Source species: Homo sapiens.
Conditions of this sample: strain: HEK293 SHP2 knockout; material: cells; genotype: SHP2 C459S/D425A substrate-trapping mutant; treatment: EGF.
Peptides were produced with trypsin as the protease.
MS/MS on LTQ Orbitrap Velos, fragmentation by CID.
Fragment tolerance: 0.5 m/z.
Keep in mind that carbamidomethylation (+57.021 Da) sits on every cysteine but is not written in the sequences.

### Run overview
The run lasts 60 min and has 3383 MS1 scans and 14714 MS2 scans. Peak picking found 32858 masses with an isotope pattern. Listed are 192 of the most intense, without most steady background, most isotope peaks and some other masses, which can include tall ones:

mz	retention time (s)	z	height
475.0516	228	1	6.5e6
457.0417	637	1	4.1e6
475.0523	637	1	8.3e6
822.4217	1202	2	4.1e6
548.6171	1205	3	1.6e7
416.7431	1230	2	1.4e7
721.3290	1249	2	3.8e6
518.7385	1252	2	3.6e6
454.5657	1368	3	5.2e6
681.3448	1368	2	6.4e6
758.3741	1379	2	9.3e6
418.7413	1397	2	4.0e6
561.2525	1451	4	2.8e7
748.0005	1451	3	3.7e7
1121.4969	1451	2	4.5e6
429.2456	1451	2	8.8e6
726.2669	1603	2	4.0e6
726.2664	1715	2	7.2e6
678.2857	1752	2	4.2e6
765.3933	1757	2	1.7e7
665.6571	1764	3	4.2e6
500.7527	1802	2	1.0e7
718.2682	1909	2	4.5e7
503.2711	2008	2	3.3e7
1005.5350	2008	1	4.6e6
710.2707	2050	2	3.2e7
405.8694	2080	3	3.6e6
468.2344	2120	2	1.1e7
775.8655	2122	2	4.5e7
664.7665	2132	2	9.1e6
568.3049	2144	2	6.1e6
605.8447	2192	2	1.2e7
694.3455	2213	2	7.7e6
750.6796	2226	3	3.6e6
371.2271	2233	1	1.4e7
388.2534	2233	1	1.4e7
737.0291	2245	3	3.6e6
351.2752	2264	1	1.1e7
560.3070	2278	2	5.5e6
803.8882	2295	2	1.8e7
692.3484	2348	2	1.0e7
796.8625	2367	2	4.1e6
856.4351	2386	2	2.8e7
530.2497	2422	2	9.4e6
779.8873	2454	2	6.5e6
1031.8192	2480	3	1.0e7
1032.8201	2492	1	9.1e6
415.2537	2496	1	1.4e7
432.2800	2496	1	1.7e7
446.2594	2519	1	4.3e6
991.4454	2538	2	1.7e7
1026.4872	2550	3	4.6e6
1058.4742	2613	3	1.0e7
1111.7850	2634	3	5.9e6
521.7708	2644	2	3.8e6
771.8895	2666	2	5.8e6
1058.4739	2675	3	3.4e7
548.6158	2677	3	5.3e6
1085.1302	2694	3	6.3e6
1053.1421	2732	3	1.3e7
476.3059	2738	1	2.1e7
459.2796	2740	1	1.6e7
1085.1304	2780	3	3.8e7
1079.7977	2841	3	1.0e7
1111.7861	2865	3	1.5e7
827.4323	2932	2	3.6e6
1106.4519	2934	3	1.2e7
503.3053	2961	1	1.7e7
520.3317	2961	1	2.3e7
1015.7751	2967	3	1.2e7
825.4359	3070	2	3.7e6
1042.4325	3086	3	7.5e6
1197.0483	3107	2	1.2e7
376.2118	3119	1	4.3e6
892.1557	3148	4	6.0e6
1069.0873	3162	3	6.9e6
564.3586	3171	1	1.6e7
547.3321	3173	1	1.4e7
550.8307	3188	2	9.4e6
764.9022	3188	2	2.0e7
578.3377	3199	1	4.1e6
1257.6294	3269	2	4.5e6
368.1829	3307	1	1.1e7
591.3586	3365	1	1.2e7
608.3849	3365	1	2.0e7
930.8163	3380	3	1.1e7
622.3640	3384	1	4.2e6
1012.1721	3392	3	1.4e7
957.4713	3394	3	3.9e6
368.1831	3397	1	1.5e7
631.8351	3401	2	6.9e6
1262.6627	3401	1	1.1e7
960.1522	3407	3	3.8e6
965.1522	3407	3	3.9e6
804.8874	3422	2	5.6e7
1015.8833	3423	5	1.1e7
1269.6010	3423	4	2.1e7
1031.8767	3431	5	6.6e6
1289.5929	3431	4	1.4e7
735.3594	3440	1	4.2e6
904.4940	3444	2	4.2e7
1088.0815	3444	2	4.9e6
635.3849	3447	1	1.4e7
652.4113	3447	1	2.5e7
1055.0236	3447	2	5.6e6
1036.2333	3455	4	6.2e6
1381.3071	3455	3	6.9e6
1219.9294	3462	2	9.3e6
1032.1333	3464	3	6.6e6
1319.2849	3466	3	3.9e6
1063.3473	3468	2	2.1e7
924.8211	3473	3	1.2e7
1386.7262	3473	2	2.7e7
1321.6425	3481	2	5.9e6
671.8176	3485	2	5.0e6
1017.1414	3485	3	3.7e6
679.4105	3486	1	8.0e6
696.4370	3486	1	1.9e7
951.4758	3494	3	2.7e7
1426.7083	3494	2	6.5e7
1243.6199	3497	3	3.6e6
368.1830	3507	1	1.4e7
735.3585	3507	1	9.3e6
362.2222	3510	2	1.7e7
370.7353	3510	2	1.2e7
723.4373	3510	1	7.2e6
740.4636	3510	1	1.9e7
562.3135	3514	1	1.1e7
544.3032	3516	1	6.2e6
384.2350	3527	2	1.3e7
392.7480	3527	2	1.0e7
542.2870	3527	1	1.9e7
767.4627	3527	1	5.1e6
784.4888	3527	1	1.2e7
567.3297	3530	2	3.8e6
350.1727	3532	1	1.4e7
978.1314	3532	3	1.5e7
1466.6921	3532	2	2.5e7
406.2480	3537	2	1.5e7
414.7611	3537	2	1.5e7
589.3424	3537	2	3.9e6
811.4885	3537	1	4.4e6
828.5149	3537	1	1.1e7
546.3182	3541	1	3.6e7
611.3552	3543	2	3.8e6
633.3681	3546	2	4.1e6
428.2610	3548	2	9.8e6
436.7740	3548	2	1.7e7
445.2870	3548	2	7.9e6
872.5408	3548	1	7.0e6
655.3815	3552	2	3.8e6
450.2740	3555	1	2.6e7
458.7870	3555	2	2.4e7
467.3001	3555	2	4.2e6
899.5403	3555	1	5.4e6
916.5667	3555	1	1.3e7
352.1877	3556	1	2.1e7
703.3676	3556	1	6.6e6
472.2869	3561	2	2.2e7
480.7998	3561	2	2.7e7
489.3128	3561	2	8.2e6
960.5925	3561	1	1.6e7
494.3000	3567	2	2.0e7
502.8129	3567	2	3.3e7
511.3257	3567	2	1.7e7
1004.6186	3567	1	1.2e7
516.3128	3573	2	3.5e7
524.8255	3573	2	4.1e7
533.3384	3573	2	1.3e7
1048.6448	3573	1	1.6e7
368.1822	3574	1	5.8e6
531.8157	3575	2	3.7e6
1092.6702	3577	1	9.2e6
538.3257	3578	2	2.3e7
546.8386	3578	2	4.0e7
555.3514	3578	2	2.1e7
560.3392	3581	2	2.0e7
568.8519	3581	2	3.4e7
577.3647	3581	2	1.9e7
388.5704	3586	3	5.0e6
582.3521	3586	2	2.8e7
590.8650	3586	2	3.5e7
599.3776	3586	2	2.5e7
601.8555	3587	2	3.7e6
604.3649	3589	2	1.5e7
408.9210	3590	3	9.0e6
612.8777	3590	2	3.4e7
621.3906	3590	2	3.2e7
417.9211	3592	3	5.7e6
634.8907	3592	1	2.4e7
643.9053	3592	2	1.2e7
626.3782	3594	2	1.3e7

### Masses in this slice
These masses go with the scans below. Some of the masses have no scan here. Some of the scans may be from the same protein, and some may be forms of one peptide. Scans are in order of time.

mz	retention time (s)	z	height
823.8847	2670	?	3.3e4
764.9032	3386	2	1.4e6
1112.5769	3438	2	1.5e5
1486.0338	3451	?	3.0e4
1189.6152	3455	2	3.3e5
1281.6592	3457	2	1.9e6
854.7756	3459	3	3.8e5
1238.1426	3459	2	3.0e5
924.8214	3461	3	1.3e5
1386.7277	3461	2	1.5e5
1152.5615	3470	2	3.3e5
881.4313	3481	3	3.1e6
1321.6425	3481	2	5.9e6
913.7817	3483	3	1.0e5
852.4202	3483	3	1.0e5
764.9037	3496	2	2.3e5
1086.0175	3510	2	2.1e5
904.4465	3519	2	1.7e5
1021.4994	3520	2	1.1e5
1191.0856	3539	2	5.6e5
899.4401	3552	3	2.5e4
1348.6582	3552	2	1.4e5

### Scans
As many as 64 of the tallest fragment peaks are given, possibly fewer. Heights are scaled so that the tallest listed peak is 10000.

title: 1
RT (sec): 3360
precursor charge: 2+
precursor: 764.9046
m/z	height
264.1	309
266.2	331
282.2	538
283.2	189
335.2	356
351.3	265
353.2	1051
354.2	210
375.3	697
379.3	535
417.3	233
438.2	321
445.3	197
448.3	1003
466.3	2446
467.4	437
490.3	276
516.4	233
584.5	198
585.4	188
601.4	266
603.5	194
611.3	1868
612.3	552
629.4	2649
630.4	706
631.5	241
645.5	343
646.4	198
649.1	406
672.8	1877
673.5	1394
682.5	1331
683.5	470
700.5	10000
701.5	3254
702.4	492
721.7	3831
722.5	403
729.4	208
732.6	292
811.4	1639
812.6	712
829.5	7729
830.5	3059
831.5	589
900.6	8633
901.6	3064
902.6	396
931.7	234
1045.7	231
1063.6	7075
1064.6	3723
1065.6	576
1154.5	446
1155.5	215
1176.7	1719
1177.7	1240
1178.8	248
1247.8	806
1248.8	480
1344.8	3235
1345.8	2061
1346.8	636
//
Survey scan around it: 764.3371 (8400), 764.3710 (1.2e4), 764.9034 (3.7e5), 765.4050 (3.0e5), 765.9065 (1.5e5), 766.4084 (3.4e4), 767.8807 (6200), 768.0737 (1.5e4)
Annotated peaks:
264.1	b3-H2O
282.2	b3
335.2	b4-H2O
353.2	b4
354.2	b4 isotope
375.3	y3
448.3	b5-H2O
466.3	b5
467.4	b5 isotope
490.3	y4
601.4	a6
603.5	y5
611.3	b6-H2O
629.4	b6
630.4	b6 isotope
672.8	y12²⁺
682.5	b7-H2O or y6-H2O
700.5	y6 or b7
721.7	y13²⁺
811.4	b8-H2O
829.5	y7
830.5	y7 isotope
900.6	y8
901.6	y8 isotope
1045.7	y9-H2O
1063.6	y9
1064.6	y9 isotope
1176.7	y10
1177.7	y10 isotope
1247.8	y11
1248.8	y11 isotope
1344.8	y12
1345.8	y12 isotope
ID: SPPALYAEPLDSLR
Confidence in the match: confident

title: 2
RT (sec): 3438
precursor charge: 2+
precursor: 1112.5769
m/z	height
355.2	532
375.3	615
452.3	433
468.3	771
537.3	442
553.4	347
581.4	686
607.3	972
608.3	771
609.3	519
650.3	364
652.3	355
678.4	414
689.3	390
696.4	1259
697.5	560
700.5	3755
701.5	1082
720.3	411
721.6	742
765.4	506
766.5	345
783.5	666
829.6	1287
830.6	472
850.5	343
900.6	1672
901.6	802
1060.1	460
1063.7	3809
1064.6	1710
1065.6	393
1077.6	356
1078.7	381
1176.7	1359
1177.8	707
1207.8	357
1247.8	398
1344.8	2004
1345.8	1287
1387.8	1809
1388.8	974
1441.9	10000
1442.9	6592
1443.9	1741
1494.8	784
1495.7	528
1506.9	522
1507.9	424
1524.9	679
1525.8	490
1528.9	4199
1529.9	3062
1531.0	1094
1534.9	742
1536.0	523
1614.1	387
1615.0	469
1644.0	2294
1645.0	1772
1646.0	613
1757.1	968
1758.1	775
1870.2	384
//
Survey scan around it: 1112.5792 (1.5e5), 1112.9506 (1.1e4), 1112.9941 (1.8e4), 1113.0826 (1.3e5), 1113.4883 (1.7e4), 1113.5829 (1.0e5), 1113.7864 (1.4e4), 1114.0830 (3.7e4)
Against scan 1, this peptide measures about 695.34 Da heavier. The peaks in common include that scan's y3, y7, y8, y9, y10, y11, y12 and y13²⁺.
Annotated peaks:
355.2	b3
375.3	y3
468.3	b4
553.4	a5
581.4	b5
678.4	b6-H2O
696.4	b6
697.5	b6 isotope
700.5	y6
701.5	y6 isotope
721.6	y13²⁺
765.4	b7-H2O
783.5	b7
829.6	y7
830.6	y7 isotope
900.6	y8
901.6	y8 isotope
1063.7	y9
1064.6	y9 isotope
1176.7	y10
1177.8	y10 isotope
1247.8	y11
1344.8	y12
1345.8	y12 isotope
1441.9	y13
1442.9	y13 isotope
1506.9	b14-H2O
1524.9	b14
1525.8	b14 isotope
1528.9	y14
1529.9	y14 isotope
1644.0	y15
1645.0	y15 isotope
1757.1	y16
1758.1	y16 isotope
1870.2	y17
ID: PQELLDSPPALYAEPLDSLR
Confidence in the match: confident

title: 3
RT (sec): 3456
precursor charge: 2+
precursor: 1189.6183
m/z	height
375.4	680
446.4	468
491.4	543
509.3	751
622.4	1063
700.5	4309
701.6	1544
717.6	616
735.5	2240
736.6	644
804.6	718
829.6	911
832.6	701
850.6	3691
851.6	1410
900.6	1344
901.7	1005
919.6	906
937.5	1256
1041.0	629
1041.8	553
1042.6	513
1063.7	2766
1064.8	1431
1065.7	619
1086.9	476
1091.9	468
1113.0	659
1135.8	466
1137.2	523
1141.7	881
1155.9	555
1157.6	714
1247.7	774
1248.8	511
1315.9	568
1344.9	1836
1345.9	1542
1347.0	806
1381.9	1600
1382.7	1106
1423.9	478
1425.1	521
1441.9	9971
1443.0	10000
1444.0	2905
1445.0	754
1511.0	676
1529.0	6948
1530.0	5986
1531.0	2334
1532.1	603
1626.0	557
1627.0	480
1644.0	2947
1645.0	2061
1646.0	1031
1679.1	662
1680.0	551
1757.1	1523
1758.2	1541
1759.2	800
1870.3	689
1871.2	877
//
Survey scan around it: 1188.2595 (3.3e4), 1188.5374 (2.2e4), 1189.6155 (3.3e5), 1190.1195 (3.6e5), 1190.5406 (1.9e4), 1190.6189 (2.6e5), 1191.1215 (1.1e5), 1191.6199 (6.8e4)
Compared with scan 2, the neutral mass is about 154.08 Da heavier. Shared peaks include that scan's y8, y9, y11, y12, y13, y14, y15 and y16. Moved by the same mass: that scan's b3 to 509.3 (b5 here), b4 to 622.4 (b6 here), b5 to 735.5 (b7 here), b6 to 850.6 (b8 here), b7 to 937.5 (b9 here).
Annotated peaks:
375.4	y3
491.4	b5-H2O
509.3	b5
622.4	b6
700.5	y6
701.6	y6 isotope
717.6	b7-H2O
735.5	b7
736.6	b7 isotope
829.6	y7
832.6	b8-H2O
850.6	b8
851.6	b8 isotope
900.6	y8
919.6	b9-H2O
937.5	b9
1063.7	y9
1064.8	y9 isotope
1113.0	y20²⁺
1247.7	y11
1248.8	y11 isotope
1315.9	b13
1344.9	y12
1345.9	y12 isotope
1423.9	y13-H2O
1441.9	y13
1443.0	y13 isotope
1511.0	y14-H2O
1529.0	y14
1530.0	y14 isotope
1626.0	y15-H2O
1644.0	y15
1645.0	y15 isotope
1679.1	b16
1680.0	b16 isotope
1757.1	y16
1758.2	y16 isotope
1871.2	b18-H2O
ID: PGPQELLDSPPALYAEPLDSLR
Confidence in the match: confident

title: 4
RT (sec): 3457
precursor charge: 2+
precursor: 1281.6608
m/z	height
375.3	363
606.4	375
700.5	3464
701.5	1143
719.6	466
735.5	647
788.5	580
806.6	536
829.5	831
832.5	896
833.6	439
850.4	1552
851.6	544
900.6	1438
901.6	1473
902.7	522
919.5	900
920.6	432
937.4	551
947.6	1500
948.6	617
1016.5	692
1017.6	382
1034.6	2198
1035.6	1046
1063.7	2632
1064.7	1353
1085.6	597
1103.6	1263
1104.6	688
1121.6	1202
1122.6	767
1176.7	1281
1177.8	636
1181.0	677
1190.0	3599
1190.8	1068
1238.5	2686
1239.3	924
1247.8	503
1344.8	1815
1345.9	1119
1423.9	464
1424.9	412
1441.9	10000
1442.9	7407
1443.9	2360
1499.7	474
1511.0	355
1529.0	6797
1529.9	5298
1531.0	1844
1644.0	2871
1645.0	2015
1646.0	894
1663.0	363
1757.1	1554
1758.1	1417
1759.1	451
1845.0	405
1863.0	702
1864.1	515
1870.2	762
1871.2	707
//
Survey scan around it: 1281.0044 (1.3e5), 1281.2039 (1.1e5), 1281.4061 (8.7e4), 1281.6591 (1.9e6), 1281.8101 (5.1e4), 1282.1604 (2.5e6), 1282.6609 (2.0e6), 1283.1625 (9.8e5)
Relative to scan 3, the neutral mass is about 184.09 Da heavier. The two peak together, so the shorter may have broken off the longer in the ion source. Recurring here: that scan's y8, y9, y11, y12, y13, y14, y15 and y16. Shifted by that mass: that scan's b6 to 806.6 (b8 here), b7 to 919.5 (b9 here), b8 to 1034.6 (b10 here), b9 to 1121.6 (b11 here), b16 to 1863.0 (b18 here).
Annotated peaks:
375.3	y3
700.5	y6
701.5	y6 isotope
788.5	b8-H2O
806.6	b8
829.5	y7
900.6	y8
901.6	b9-H2O
902.7	b9-H2O isotope
919.5	b9
920.6	b9 isotope
1016.5	b10-H2O
1034.6	b10
1035.6	b10 isotope
1063.7	y9
1064.7	y9 isotope
1103.6	b11-H2O
1121.6	b11
1122.6	b11 isotope
1176.7	y10
1177.8	y10 isotope
1190.0	y22²⁺
1238.5	y23²⁺
1247.8	y11
1344.8	y12
1345.9	y12 isotope
1423.9	y13-H2O
1441.9	y13
1442.9	y13 isotope
1511.0	y14-H2O
1529.0	y14
1529.9	y14 isotope
1644.0	y15
1663.0	b16
1757.1	y16
1758.1	y16 isotope
1845.0	b18-H2O
1863.0	b18
1864.1	b18 isotope
1870.2	y17
1871.2	y17 isotope
ID: SPPGPQELLDSPPALYAEPLDSLR
Confidence in the match: confident

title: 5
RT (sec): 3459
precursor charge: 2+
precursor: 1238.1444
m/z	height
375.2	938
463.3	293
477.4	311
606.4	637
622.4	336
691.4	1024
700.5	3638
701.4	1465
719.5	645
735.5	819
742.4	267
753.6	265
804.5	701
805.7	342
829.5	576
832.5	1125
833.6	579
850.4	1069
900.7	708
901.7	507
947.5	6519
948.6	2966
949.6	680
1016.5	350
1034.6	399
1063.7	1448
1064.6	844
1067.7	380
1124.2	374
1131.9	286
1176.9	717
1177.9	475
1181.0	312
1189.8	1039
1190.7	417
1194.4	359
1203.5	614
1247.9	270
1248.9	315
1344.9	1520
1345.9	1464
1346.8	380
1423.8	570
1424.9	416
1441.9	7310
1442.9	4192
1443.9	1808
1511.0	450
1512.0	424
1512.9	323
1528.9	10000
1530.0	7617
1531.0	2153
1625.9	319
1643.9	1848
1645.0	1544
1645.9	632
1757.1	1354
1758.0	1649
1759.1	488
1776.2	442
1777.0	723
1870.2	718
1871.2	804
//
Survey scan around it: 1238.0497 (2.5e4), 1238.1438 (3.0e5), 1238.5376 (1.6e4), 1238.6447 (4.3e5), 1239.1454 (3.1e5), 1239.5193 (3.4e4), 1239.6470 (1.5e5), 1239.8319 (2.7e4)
Compared with scan 4, the neutral mass is about 87.03 Da lighter. The two peak together, so the shorter may have broken off the longer in the ion source. The peaks in common include scan 4's y10, y12, y13, y14, y15, y16, y17 and y22²⁺. Moved by the same mass: that scan's b8 to 719.5 (b7 here), b9 to 832.5 (b8 here), b10 to 947.5 (b9 here), b11 to 1034.6 (b10 here).
Annotated peaks:
375.2	y3
477.4	b5
606.4	b6
691.4	a7
700.5	y6
719.5	b7
804.5	a8
829.5	y7
832.5	b8
833.6	b8 isotope
900.7	y8
901.7	y8 isotope
947.5	b9
948.6	b9 isotope
1016.5	b10-H2O
1034.6	b10
1063.7	y9
1064.6	y9 isotope
1176.9	y10
1177.9	y10 isotope
1189.8	y22²⁺
1344.9	y12
1345.9	y12 isotope
1423.8	y13-H2O
1441.9	y13
1442.9	y13 isotope
1528.9	y14
1530.0	y14 isotope
1625.9	y15-H2O
1643.9	y15
1645.0	y15 isotope
1757.1	y16
1758.0	b17-H2O
1870.2	y17
1871.2	y17 isotope
ID: PPGPQELLDSPPALYAEPLDSLR
Confidence in the match: confident

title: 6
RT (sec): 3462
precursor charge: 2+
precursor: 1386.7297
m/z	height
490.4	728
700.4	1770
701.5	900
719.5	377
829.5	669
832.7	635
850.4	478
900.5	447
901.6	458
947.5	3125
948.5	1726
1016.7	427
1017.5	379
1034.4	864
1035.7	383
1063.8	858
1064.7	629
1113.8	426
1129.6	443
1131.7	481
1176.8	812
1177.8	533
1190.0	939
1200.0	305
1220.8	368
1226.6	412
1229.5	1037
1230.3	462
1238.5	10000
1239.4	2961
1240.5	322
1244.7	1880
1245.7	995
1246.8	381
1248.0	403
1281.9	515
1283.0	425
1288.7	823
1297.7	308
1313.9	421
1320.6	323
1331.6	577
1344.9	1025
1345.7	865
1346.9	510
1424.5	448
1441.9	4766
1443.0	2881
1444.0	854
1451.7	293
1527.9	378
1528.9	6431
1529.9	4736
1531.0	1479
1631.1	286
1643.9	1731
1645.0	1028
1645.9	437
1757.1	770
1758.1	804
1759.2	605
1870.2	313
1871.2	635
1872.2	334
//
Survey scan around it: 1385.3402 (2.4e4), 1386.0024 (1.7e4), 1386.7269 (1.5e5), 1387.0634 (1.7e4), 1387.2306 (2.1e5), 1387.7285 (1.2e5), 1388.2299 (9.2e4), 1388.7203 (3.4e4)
Relative to scan 4, the neutral mass is about 210.14 Da heavier. Shared peaks include scan 4's y12, y13, y14, y15, y16, y17, y22²⁺ and y23²⁺. Moved by the same mass: that scan's b8 to 1016.7 (b10 here), b10 to 1244.7 (b12 here).
Annotated peaks:
490.4	y4
700.4	y6
701.5	y6 isotope
829.5	y7
900.5	y8
1016.7	b10
1063.8	y9
1064.7	y9 isotope
1176.8	y10
1177.8	y10 isotope
1190.0	y22²⁺
1226.6	b12-H2O
1229.5	y23-H2O²⁺
1238.5	y23²⁺
1244.7	b12
1245.7	b12 isotope
1248.0	y11
1281.9	y24²⁺
1313.9	b13-H2O
1344.9	y12
1345.7	y12 isotope
1441.9	y13
1443.0	y13 isotope
1528.9	y14
1529.9	y14 isotope
1643.9	y15
1645.0	y15 isotope
1757.1	y16
1758.1	y16 isotope
1870.2	y17
ID: LPSPPGPQELLDSPPALYAEPLDSLR
Confidence in the match: confident

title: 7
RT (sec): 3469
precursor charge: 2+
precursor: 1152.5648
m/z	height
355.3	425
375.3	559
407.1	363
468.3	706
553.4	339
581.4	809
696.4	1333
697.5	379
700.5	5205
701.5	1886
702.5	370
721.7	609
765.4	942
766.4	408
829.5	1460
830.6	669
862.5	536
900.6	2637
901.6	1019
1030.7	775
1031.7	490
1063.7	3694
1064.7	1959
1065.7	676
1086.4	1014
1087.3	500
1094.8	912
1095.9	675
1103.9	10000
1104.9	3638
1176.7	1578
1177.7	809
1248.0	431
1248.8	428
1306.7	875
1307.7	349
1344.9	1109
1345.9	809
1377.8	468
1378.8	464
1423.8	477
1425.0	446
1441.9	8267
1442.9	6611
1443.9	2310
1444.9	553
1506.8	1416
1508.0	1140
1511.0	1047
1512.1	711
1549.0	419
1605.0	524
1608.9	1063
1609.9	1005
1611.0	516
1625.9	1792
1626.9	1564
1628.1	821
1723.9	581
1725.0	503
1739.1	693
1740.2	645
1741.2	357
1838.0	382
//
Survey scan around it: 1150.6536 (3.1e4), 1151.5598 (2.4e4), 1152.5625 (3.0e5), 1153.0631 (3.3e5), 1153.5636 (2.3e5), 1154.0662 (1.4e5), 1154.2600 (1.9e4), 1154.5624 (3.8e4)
Relative to scan 2, this peptide measures about 79.98 Da heavier. The peaks in common include scan 2's y6, y7, y8, y9, y10, y12, y13 and y13²⁺. Moved by the same mass: scan 2's b14 to 1605.0, y14 to 1608.9, y15 to 1723.9.
Annotated peaks:
355.3	b3
375.3	y3
468.3	b4
553.4	a5
581.4	b5
696.4	b6
697.5	b6 isotope
700.5	y6
701.5	y6 isotope
721.7	y13²⁺
765.4	b7-H3PO4
766.4	b7-H3PO4 isotope
829.5	y7
830.6	y7 isotope
862.5	b8-H3PO4
900.6	y8
901.6	y8 isotope
1030.7	b10-H3PO4
1031.7	b10-H3PO4 isotope
1063.7	y9
1064.7	y9 isotope
1103.9	prec-H3PO4²⁺
1176.7	y10
1177.7	y10 isotope
1306.7	b12-H3PO4
1307.7	b12-H3PO4 isotope
1344.9	y12
1345.9	y12 isotope
1377.8	b13-H3PO4
1378.8	b13-H3PO4 isotope
1423.8	y13-H2O
1441.9	y13
1442.9	y13 isotope
1506.8	b14-H3PO4
1508.0	b14-H3PO4 isotope
1511.0	y14-H3PO4
1512.1	y14-H3PO4 isotope
1605.0	b14
1608.9	y14
1609.9	y14 isotope
1625.9	y15-H3PO4
1626.9	y15-H3PO4 isotope
1723.9	y15
1725.0	y15 isotope
1739.1	y16-H3PO4
1740.2	y16-H3PO4 isotope
ID: PQELLDS(+79.97)PPALYAEPLDSLR
Confidence in the match: confident

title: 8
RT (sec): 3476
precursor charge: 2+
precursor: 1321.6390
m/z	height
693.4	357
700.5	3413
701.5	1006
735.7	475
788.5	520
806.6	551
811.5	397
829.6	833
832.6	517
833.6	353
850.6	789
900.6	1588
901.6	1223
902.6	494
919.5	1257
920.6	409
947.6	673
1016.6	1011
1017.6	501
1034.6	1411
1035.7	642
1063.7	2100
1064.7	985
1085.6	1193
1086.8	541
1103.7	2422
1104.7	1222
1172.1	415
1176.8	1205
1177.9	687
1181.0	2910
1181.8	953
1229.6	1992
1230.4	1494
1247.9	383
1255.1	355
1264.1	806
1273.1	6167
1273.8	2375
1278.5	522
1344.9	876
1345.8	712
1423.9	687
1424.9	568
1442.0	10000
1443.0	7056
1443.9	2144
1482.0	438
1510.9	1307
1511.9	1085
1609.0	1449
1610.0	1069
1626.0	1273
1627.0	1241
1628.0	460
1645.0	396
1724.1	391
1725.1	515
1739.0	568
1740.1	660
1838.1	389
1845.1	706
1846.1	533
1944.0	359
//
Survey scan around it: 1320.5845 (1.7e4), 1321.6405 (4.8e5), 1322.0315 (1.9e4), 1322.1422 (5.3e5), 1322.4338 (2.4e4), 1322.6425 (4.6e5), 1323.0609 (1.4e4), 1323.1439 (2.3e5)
Against scan 4, this peptide measures about 79.96 Da heavier. Recurring here: that scan's y6, y7, y8, y9, y10, y11, y12 and y13. Shifted by that mass, divided by the ion's charge: scan 4's y14 to 1609.0, y15 to 1724.1, y23²⁺ to 1278.5.
Annotated peaks:
693.4	b7
700.5	y6
701.5	y6 isotope
788.5	b8-H2O
806.6	b8
811.5	y7-H2O
829.6	y7
900.6	y8
919.5	b9
920.6	b9 isotope
1016.6	b10-H2O
1034.6	b10
1035.7	b10 isotope
1063.7	y9
1064.7	y9 isotope
1103.7	b11-H3PO4 or y20-H3PO4²⁺
1176.8	y10
1177.9	y10 isotope
1181.0	y22-H3PO4²⁺ or y21²⁺
1247.9	y11
1273.1	prec-H3PO4²⁺
1278.5	y23²⁺
1344.9	y12
1345.8	y12 isotope
1423.9	y13-H2O
1442.0	y13
1443.0	y13 isotope
1482.0	b15-H3PO4
1510.9	y14-H3PO4
1511.9	y14-H3PO4 isotope
1609.0	y14
1610.0	y14 isotope
1626.0	y15-H3PO4
1627.0	y15-H3PO4 isotope
1645.0	b16-H3PO4
1724.1	y15
1739.0	y16-H3PO4
1740.1	y16-H3PO4 isotope
1845.1	b18-H3PO4
1846.1	b18-H3PO4 isotope
ID: SPPGPQELLDS(+79.97)PPALYAEPLDSLR
Confidence in the match: confident

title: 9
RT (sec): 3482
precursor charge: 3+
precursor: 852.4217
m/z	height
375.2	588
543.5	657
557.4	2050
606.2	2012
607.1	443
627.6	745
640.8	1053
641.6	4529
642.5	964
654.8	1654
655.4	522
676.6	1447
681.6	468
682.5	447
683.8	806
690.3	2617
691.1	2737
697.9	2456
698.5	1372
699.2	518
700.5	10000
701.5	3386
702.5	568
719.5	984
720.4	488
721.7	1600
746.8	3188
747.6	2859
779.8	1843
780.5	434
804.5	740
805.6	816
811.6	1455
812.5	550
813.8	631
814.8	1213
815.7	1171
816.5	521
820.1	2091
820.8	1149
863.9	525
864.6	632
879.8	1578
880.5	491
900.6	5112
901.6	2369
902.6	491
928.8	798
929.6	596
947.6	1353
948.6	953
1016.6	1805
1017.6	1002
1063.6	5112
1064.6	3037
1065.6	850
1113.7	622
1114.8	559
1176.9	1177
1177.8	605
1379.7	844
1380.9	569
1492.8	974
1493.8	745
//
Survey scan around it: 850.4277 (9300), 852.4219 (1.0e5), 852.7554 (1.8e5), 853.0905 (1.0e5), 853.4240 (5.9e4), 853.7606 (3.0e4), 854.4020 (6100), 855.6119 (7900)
Against scan 5, the neutral mass is about 79.97 Da heavier. Recurring here: that scan's b7, b9, y3, y6, y8 and y9.
Annotated peaks:
375.2	y3
557.4	b11-H3PO4²⁺
606.2	b12-H3PO4²⁺ or b11²⁺
641.6	b13-H3PO4²⁺
654.8	b12²⁺
681.6	b13-H2O²⁺
690.3	b13²⁺
697.9	b14-H3PO4²⁺
700.5	y6
701.5	y6 isotope
719.5	b7
720.4	b7 isotope
721.7	y13²⁺
746.8	b14²⁺
779.8	b15-H3PO4²⁺
811.6	y7-H2O
813.8	y15-H3PO4²⁺
863.9	b16²⁺
879.8	b17-H3PO4²⁺
900.6	y8
901.6	y8 isotope
947.6	b9
948.6	b9 isotope
1016.6	b10-H3PO4
1017.6	b10-H3PO4 isotope
1063.6	y9
1064.6	y9 isotope
1113.7	b11-H3PO4
1379.7	b13
1380.9	b13 isotope
1492.8	b14
1493.8	b14 isotope
ID: PPGPQELLDS(+79.97)PPALYAEPLDSLR
Confidence in the match: confident

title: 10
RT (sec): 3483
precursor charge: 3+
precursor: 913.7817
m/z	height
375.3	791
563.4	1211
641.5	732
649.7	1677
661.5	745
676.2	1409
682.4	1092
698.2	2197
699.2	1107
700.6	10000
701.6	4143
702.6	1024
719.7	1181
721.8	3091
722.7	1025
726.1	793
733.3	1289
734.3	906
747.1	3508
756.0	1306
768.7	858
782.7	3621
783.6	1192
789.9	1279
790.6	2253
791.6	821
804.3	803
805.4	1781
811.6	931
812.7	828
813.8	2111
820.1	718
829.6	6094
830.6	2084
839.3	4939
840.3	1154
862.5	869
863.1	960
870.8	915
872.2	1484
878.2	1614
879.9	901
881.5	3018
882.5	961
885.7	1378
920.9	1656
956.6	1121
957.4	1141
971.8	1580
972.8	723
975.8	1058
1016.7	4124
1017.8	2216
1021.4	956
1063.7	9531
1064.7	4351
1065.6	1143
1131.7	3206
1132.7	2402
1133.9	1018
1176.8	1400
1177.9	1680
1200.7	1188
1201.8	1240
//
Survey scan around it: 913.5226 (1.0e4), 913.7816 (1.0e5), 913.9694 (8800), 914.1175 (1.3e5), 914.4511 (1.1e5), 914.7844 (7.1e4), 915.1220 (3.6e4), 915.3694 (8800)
Relative to scan 8, the neutral mass is about 97.06 Da heavier. The peaks in common include that scan's y6, y7, y9 and y10. Moved by the same mass: scan 8's b9 to 1016.7 (b10 here), b10 to 1131.7 (b11 here).
Annotated peaks:
375.3	y3
649.7	b13-H3PO4²⁺
661.5	b7
698.2	b14-H3PO4²⁺
700.6	y6
701.6	y6 isotope
721.8	y13²⁺
747.1	b14²⁺
782.7	b15²⁺
813.8	y15-H3PO4²⁺
829.6	y7
830.6	y7 isotope
839.3	b16²⁺
862.5	y15²⁺
881.5	prec-H3PO4³⁺
920.9	b17²⁺
971.8	b19-H3PO4²⁺
975.8	y17²⁺
1016.7	b10
1017.8	b10 isotope
1063.7	y9
1064.7	y9 isotope
1131.7	b11
1132.7	b11 isotope
1176.8	y10
1177.9	b23-H3PO4²⁺
1200.7	b12-H3PO4
ID: PSPPGPQELLDS(+79.97)PPALYAEPLDSLR
Confidence in the match: probable

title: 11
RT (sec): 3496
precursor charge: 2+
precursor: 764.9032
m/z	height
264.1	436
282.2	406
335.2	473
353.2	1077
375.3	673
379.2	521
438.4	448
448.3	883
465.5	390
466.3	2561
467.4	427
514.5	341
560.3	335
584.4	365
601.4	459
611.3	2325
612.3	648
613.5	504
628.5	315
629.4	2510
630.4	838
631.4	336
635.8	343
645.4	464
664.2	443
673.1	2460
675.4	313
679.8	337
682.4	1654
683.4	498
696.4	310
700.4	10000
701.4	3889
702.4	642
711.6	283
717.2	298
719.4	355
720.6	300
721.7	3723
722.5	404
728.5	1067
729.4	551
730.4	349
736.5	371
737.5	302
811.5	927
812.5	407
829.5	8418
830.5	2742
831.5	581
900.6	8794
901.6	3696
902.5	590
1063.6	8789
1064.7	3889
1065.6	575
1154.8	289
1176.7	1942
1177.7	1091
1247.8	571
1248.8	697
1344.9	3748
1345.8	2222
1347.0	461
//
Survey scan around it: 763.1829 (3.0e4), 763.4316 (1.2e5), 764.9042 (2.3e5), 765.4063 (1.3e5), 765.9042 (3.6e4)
Same precursor as scan 1, but 2 min later. Recurring here: scan 1's y7, y8, y9, y10, y11, y12, y12²⁺ and y13²⁺.
Annotated peaks:
282.2	b3
335.2	b4-H2O
353.2	b4
375.3	y3
438.4	a5
448.3	b5-H2O
466.3	b5
467.4	b5 isotope
601.4	a6
611.3	b6-H2O
612.3	b6-H2O isotope
629.4	b6
630.4	b6 isotope
673.1	y12²⁺
682.4	b7-H2O or y6-H2O
700.4	y6 or b7
721.7	y13²⁺
811.5	b8-H2O or y7-H2O
829.5	y7
830.5	y7 isotope
900.6	y8
901.6	y8 isotope
1063.6	y9
1064.7	y9 isotope
1176.7	y10
1177.7	y10 isotope
1247.8	y11
1344.9	y12
1345.8	y12 isotope
ID: SPPALYAEPLDSLR
Confidence in the match: confident

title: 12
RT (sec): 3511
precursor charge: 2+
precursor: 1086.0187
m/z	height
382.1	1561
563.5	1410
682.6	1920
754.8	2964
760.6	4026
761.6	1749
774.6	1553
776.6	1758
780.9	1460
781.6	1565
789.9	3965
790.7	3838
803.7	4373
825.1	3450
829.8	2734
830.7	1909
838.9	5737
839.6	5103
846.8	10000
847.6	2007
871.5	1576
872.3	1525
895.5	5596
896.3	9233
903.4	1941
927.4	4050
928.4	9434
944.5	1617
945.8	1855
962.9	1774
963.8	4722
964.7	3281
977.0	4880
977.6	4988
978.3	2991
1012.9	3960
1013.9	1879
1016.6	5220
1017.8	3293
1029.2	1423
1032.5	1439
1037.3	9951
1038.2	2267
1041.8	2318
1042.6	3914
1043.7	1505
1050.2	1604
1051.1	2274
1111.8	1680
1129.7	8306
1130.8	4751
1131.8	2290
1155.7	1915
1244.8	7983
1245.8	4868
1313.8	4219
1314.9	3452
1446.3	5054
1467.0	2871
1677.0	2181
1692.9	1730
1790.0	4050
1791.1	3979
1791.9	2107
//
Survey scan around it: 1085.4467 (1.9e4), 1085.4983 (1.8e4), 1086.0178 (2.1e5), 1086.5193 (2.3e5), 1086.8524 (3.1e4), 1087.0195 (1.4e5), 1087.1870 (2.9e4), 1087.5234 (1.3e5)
Compared with scan 6, this peptide measures about 601.42 Da lighter. The peaks in common include that scan's b10 and b12. Shifted by that mass: that scan's y14 to 927.4 (y8 here), y15 to 1042.6 (y9 here), y16 to 1155.7 (y10 here).
Annotated peaks:
382.1	y3
760.6	y7
761.6	y7 isotope
774.6	b8
903.4	b9
927.4	y8
944.5	y9-H3PO4
1016.6	b10
1017.8	b10 isotope
1037.3	prec-H3PO4²⁺
1042.6	y9
1043.7	y9 isotope
1111.8	b11-H2O
1129.7	b11
1130.8	b11 isotope
1155.7	y10
1244.8	b12
1245.8	b12 isotope
1313.8	b13-H3PO4
1314.9	b13-H3PO4 isotope
1677.0	b16
1790.0	b17
1791.1	b17 isotope
ID: LPSPPGPQELLDS(+79.97)PPALYAE
Confidence in the match: probable

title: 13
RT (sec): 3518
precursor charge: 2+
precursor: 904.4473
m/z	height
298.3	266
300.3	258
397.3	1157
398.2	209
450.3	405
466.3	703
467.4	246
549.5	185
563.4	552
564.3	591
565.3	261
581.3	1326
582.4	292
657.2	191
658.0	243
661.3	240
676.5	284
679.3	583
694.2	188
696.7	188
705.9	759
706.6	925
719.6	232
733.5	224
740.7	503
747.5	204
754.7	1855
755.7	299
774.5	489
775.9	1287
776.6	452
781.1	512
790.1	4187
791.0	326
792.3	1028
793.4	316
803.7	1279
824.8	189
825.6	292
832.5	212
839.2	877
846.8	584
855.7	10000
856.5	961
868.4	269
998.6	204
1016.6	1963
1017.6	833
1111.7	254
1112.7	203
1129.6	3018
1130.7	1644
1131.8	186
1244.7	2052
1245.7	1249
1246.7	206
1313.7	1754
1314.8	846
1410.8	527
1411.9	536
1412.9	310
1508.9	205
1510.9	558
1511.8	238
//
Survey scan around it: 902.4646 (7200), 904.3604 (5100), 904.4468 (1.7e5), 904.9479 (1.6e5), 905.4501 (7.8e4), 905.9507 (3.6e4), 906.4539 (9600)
Compared with scan 12, the neutral mass is about 363.14 Da lighter. Recurring here: that scan's b8, b10, b11 and b12. Shifted by that mass: that scan's y7 to 397.3 (y4 here), y8 to 564.3 (y5 here), y9 to 679.3 (y6 here), y10 to 792.3 (y7 here).
Annotated peaks:
298.3	b3
300.3	y3
397.3	y4
398.2	y4 isotope
466.3	y5-H3PO4
467.4	y5-H3PO4 isotope
564.3	y5
565.3	y5 isotope
581.3	y6-H3PO4
582.4	y6-H3PO4 isotope
661.3	y6-H2O
679.3	y6
774.5	b8
790.1	b16-H3PO4²⁺
792.3	y7
793.4	y7 isotope
855.7	prec-H3PO4²⁺
998.6	b10-H2O
1016.6	b10
1017.6	b10 isotope
1111.7	b11-H2O
1129.6	b11
1130.7	b11 isotope
1244.7	b12
1245.7	b12 isotope
1313.7	b13-H3PO4
1314.8	b13-H3PO4 isotope
1410.8	b14-H3PO4
1508.9	b14
1510.9	y14
1511.8	y14 isotope
ID: LPSPPGPQELLDS(+79.97)PPAL
Confidence in the match: confident

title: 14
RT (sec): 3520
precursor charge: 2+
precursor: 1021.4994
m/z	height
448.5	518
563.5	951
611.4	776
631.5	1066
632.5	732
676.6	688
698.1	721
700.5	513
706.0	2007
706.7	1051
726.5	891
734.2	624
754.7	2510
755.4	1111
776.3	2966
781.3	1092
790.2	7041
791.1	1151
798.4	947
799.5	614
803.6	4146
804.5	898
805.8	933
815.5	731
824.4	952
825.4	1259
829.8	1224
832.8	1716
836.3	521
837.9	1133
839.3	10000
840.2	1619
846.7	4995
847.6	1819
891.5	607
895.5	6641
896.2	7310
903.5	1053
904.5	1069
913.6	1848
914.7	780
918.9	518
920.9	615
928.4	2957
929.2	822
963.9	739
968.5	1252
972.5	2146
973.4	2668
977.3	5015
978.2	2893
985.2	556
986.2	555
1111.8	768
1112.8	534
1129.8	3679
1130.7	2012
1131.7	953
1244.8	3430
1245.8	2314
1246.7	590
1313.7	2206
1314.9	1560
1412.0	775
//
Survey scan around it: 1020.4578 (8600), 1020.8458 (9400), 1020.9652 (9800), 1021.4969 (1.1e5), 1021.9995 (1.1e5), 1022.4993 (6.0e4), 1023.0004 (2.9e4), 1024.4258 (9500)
Relative to scan 12, this peptide measures about 129.04 Da lighter. Shared peaks include that scan's b9, b11 and b12. Moved by the same mass: that scan's y7 to 631.5 (y6 here), y8 to 798.4 (y7 here), y9 to 913.6 (y8 here).
Annotated peaks:
631.5	y6
700.5	y7-H3PO4
798.4	y7
799.5	y7 isotope
815.5	y8-H3PO4
895.5	y8-H2O
903.5	b9
913.6	y8
914.7	y8 isotope
972.5	prec-H3PO4²⁺
1111.8	b11-H2O
1129.8	b11
1130.7	b11 isotope
1244.8	b12
1245.8	b12 isotope
1313.7	b13-H3PO4
1314.9	b13-H3PO4 isotope
1412.0	b13
ID: LPSPPGPQELLDS(+79.97)PPALYA
Confidence in the match: probable

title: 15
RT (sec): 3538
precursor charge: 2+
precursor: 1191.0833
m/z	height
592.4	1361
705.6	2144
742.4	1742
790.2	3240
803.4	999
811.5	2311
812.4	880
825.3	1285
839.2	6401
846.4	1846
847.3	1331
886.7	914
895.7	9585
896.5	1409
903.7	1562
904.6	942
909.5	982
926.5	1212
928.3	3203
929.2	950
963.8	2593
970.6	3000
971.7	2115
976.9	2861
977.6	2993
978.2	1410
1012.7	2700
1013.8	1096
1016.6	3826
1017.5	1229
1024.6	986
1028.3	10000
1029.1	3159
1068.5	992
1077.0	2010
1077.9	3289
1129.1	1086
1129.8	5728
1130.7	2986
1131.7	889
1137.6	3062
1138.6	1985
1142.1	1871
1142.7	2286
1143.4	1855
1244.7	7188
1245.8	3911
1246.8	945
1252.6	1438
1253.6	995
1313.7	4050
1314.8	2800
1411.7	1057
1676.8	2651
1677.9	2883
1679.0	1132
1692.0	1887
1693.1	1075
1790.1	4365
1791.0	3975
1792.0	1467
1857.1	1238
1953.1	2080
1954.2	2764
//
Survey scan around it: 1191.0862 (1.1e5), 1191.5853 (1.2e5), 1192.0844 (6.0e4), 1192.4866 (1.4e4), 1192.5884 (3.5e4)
Against scan 12, the neutral mass is about 210.13 Da heavier. Recurring here: that scan's b9, b10, b11, b12, b16 and b17. Moved by the same mass: scan 12's y3 to 592.4 (y5 here), y7 to 970.6 (y9 here), y8 to 1137.6 (y10 here), y9 to 1252.6 (y11 here).
Annotated peaks:
592.4	y5
705.6	y6
903.7	b9
904.6	b9 isotope
970.6	y9
971.7	y9 isotope
1016.6	b10
1017.5	b10 isotope
1129.8	b11
1130.7	b11 isotope
1137.6	y10
1138.6	y10 isotope
1244.7	b12
1245.8	b12 isotope
1252.6	y11
1253.6	y11 isotope
1313.7	b13-H3PO4
1314.8	b13-H3PO4 isotope
1411.7	b13
1676.8	b16
1677.9	b16 isotope
1692.0	b17-H3PO4
1693.1	b17-H3PO4 isotope
1790.1	b17
1791.0	b17 isotope
1953.1	b18
1954.2	b18 isotope
ID: LPSPPGPQELLDS(+79.97)PPALYAEPL
Confidence in the match: probable

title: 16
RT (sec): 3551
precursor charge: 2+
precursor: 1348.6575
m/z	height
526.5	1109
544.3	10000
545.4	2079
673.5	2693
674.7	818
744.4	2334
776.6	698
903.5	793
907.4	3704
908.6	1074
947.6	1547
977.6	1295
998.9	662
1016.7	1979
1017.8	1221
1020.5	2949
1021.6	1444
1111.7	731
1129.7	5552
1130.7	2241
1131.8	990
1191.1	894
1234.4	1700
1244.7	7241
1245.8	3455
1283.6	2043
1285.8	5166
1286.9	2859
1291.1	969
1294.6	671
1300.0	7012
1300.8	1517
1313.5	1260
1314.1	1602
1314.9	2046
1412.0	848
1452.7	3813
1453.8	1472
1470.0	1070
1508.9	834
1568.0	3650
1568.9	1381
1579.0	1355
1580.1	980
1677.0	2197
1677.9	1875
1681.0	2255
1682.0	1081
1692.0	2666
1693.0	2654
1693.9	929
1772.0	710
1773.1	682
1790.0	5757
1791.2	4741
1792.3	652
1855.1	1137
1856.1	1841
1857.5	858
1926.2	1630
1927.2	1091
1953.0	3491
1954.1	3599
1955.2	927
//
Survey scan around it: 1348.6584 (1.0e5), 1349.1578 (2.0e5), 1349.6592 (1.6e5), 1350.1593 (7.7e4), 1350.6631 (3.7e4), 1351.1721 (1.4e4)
Against scan 15, the neutral mass is about 315.15 Da heavier. Recurring here: scan 15's b9, b10, b11, b12, b13, b16 and b17. Shifted by that mass: that scan's y5 to 907.4 (y8 here), y6 to 1020.5 (y9 here), y9 to 1285.8 (y12 here), y10 to 1452.7 (y13 here), y11 to 1568.0 (y14 here).
Annotated peaks:
526.5	y5-H2O
544.3	y5
545.4	y5 isotope
673.5	y6
674.7	y6 isotope
744.4	y7
903.5	b9
907.4	y8
908.6	y8 isotope
998.9	b10-H2O
1016.7	b10
1017.8	b10 isotope
1020.5	y9
1021.6	y9 isotope
1111.7	b11-H2O
1129.7	b11
1130.7	b11 isotope
1244.7	b12
1245.8	b12 isotope
1285.8	y12
1286.9	y12 isotope
1300.0	prec-H3PO4²⁺
1412.0	b13
1452.7	y13
1453.8	y13 isotope
1470.0	y14-H3PO4
1508.9	b14
1568.0	y14
1568.9	y14 isotope
1579.0	b16-H3PO4
1580.1	b16-H3PO4 isotope
1677.0	b16
1677.9	b16 isotope
1681.0	y15
1682.0	y15 isotope
1692.0	b17-H3PO4
1693.0	b17-H3PO4 isotope
1772.0	b17-H2O
1773.1	b17-H2O isotope
1790.0	b17
1791.2	b17 isotope
1855.1	b18-H3PO4
1926.2	b19-H3PO4
1927.2	b19-H3PO4 isotope
1953.0	b18 or y18-H3PO4
ID: LPSPPGPQELLDS(+79.97)PPALYAEPLDSL
Confidence in the match: probable

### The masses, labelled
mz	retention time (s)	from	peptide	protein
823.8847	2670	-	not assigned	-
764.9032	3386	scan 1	SPPALYAEPLDSLR	DOK1
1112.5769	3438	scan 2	PQELLDSPPALYAEPLDSLR	DOK1
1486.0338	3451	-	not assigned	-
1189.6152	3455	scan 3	PGPQELLDSPPALYAEPLDSLR	DOK1
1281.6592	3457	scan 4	SPPGPQELLDSPPALYAEPLDSLR	DOK1
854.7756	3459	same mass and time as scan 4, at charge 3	SPPGPQELLDSPPALYAEPLDSLR	DOK1
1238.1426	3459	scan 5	PPGPQELLDSPPALYAEPLDSLR	DOK1
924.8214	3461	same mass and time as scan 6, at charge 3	LPSPPGPQELLDSPPALYAEPLDSLR	DOK1
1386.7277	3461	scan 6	LPSPPGPQELLDSPPALYAEPLDSLR	DOK1
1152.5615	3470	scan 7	PQELLDS(+79.97)PPALYAEPLDSLR	DOK1
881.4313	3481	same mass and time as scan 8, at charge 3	SPPGPQELLDS(+79.97)PPALYAEPLDSLR	DOK1
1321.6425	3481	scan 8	SPPGPQELLDS(+79.97)PPALYAEPLDSLR	DOK1
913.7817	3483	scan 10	PSPPGPQELLDS(+79.97)PPALYAEPLDSLR	DOK1
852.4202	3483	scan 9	PPGPQELLDS(+79.97)PPALYAEPLDSLR	DOK1
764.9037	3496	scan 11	SPPALYAEPLDSLR	DOK1
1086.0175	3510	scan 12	LPSPPGPQELLDS(+79.97)PPALYAE	DOK1
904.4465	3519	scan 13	LPSPPGPQELLDS(+79.97)PPAL	DOK1
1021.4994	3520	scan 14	LPSPPGPQELLDS(+79.97)PPALYA	DOK1
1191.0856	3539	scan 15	LPSPPGPQELLDS(+79.97)PPALYAEPL	DOK1
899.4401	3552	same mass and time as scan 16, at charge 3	LPSPPGPQELLDS(+79.97)PPALYAEPLDSL	DOK1
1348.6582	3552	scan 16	LPSPPGPQELLDS(+79.97)PPALYAEPLDSL	DOK1

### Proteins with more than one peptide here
- Scans 1, 2, 3, 4, 5, 6, 7, 8, 9, 10, 11, 12, 13, 14, 15 and 16: 12 peptides of Docking protein 1 (DOK1, Q99704). These scans cover residues 279-304 of its 481 residues.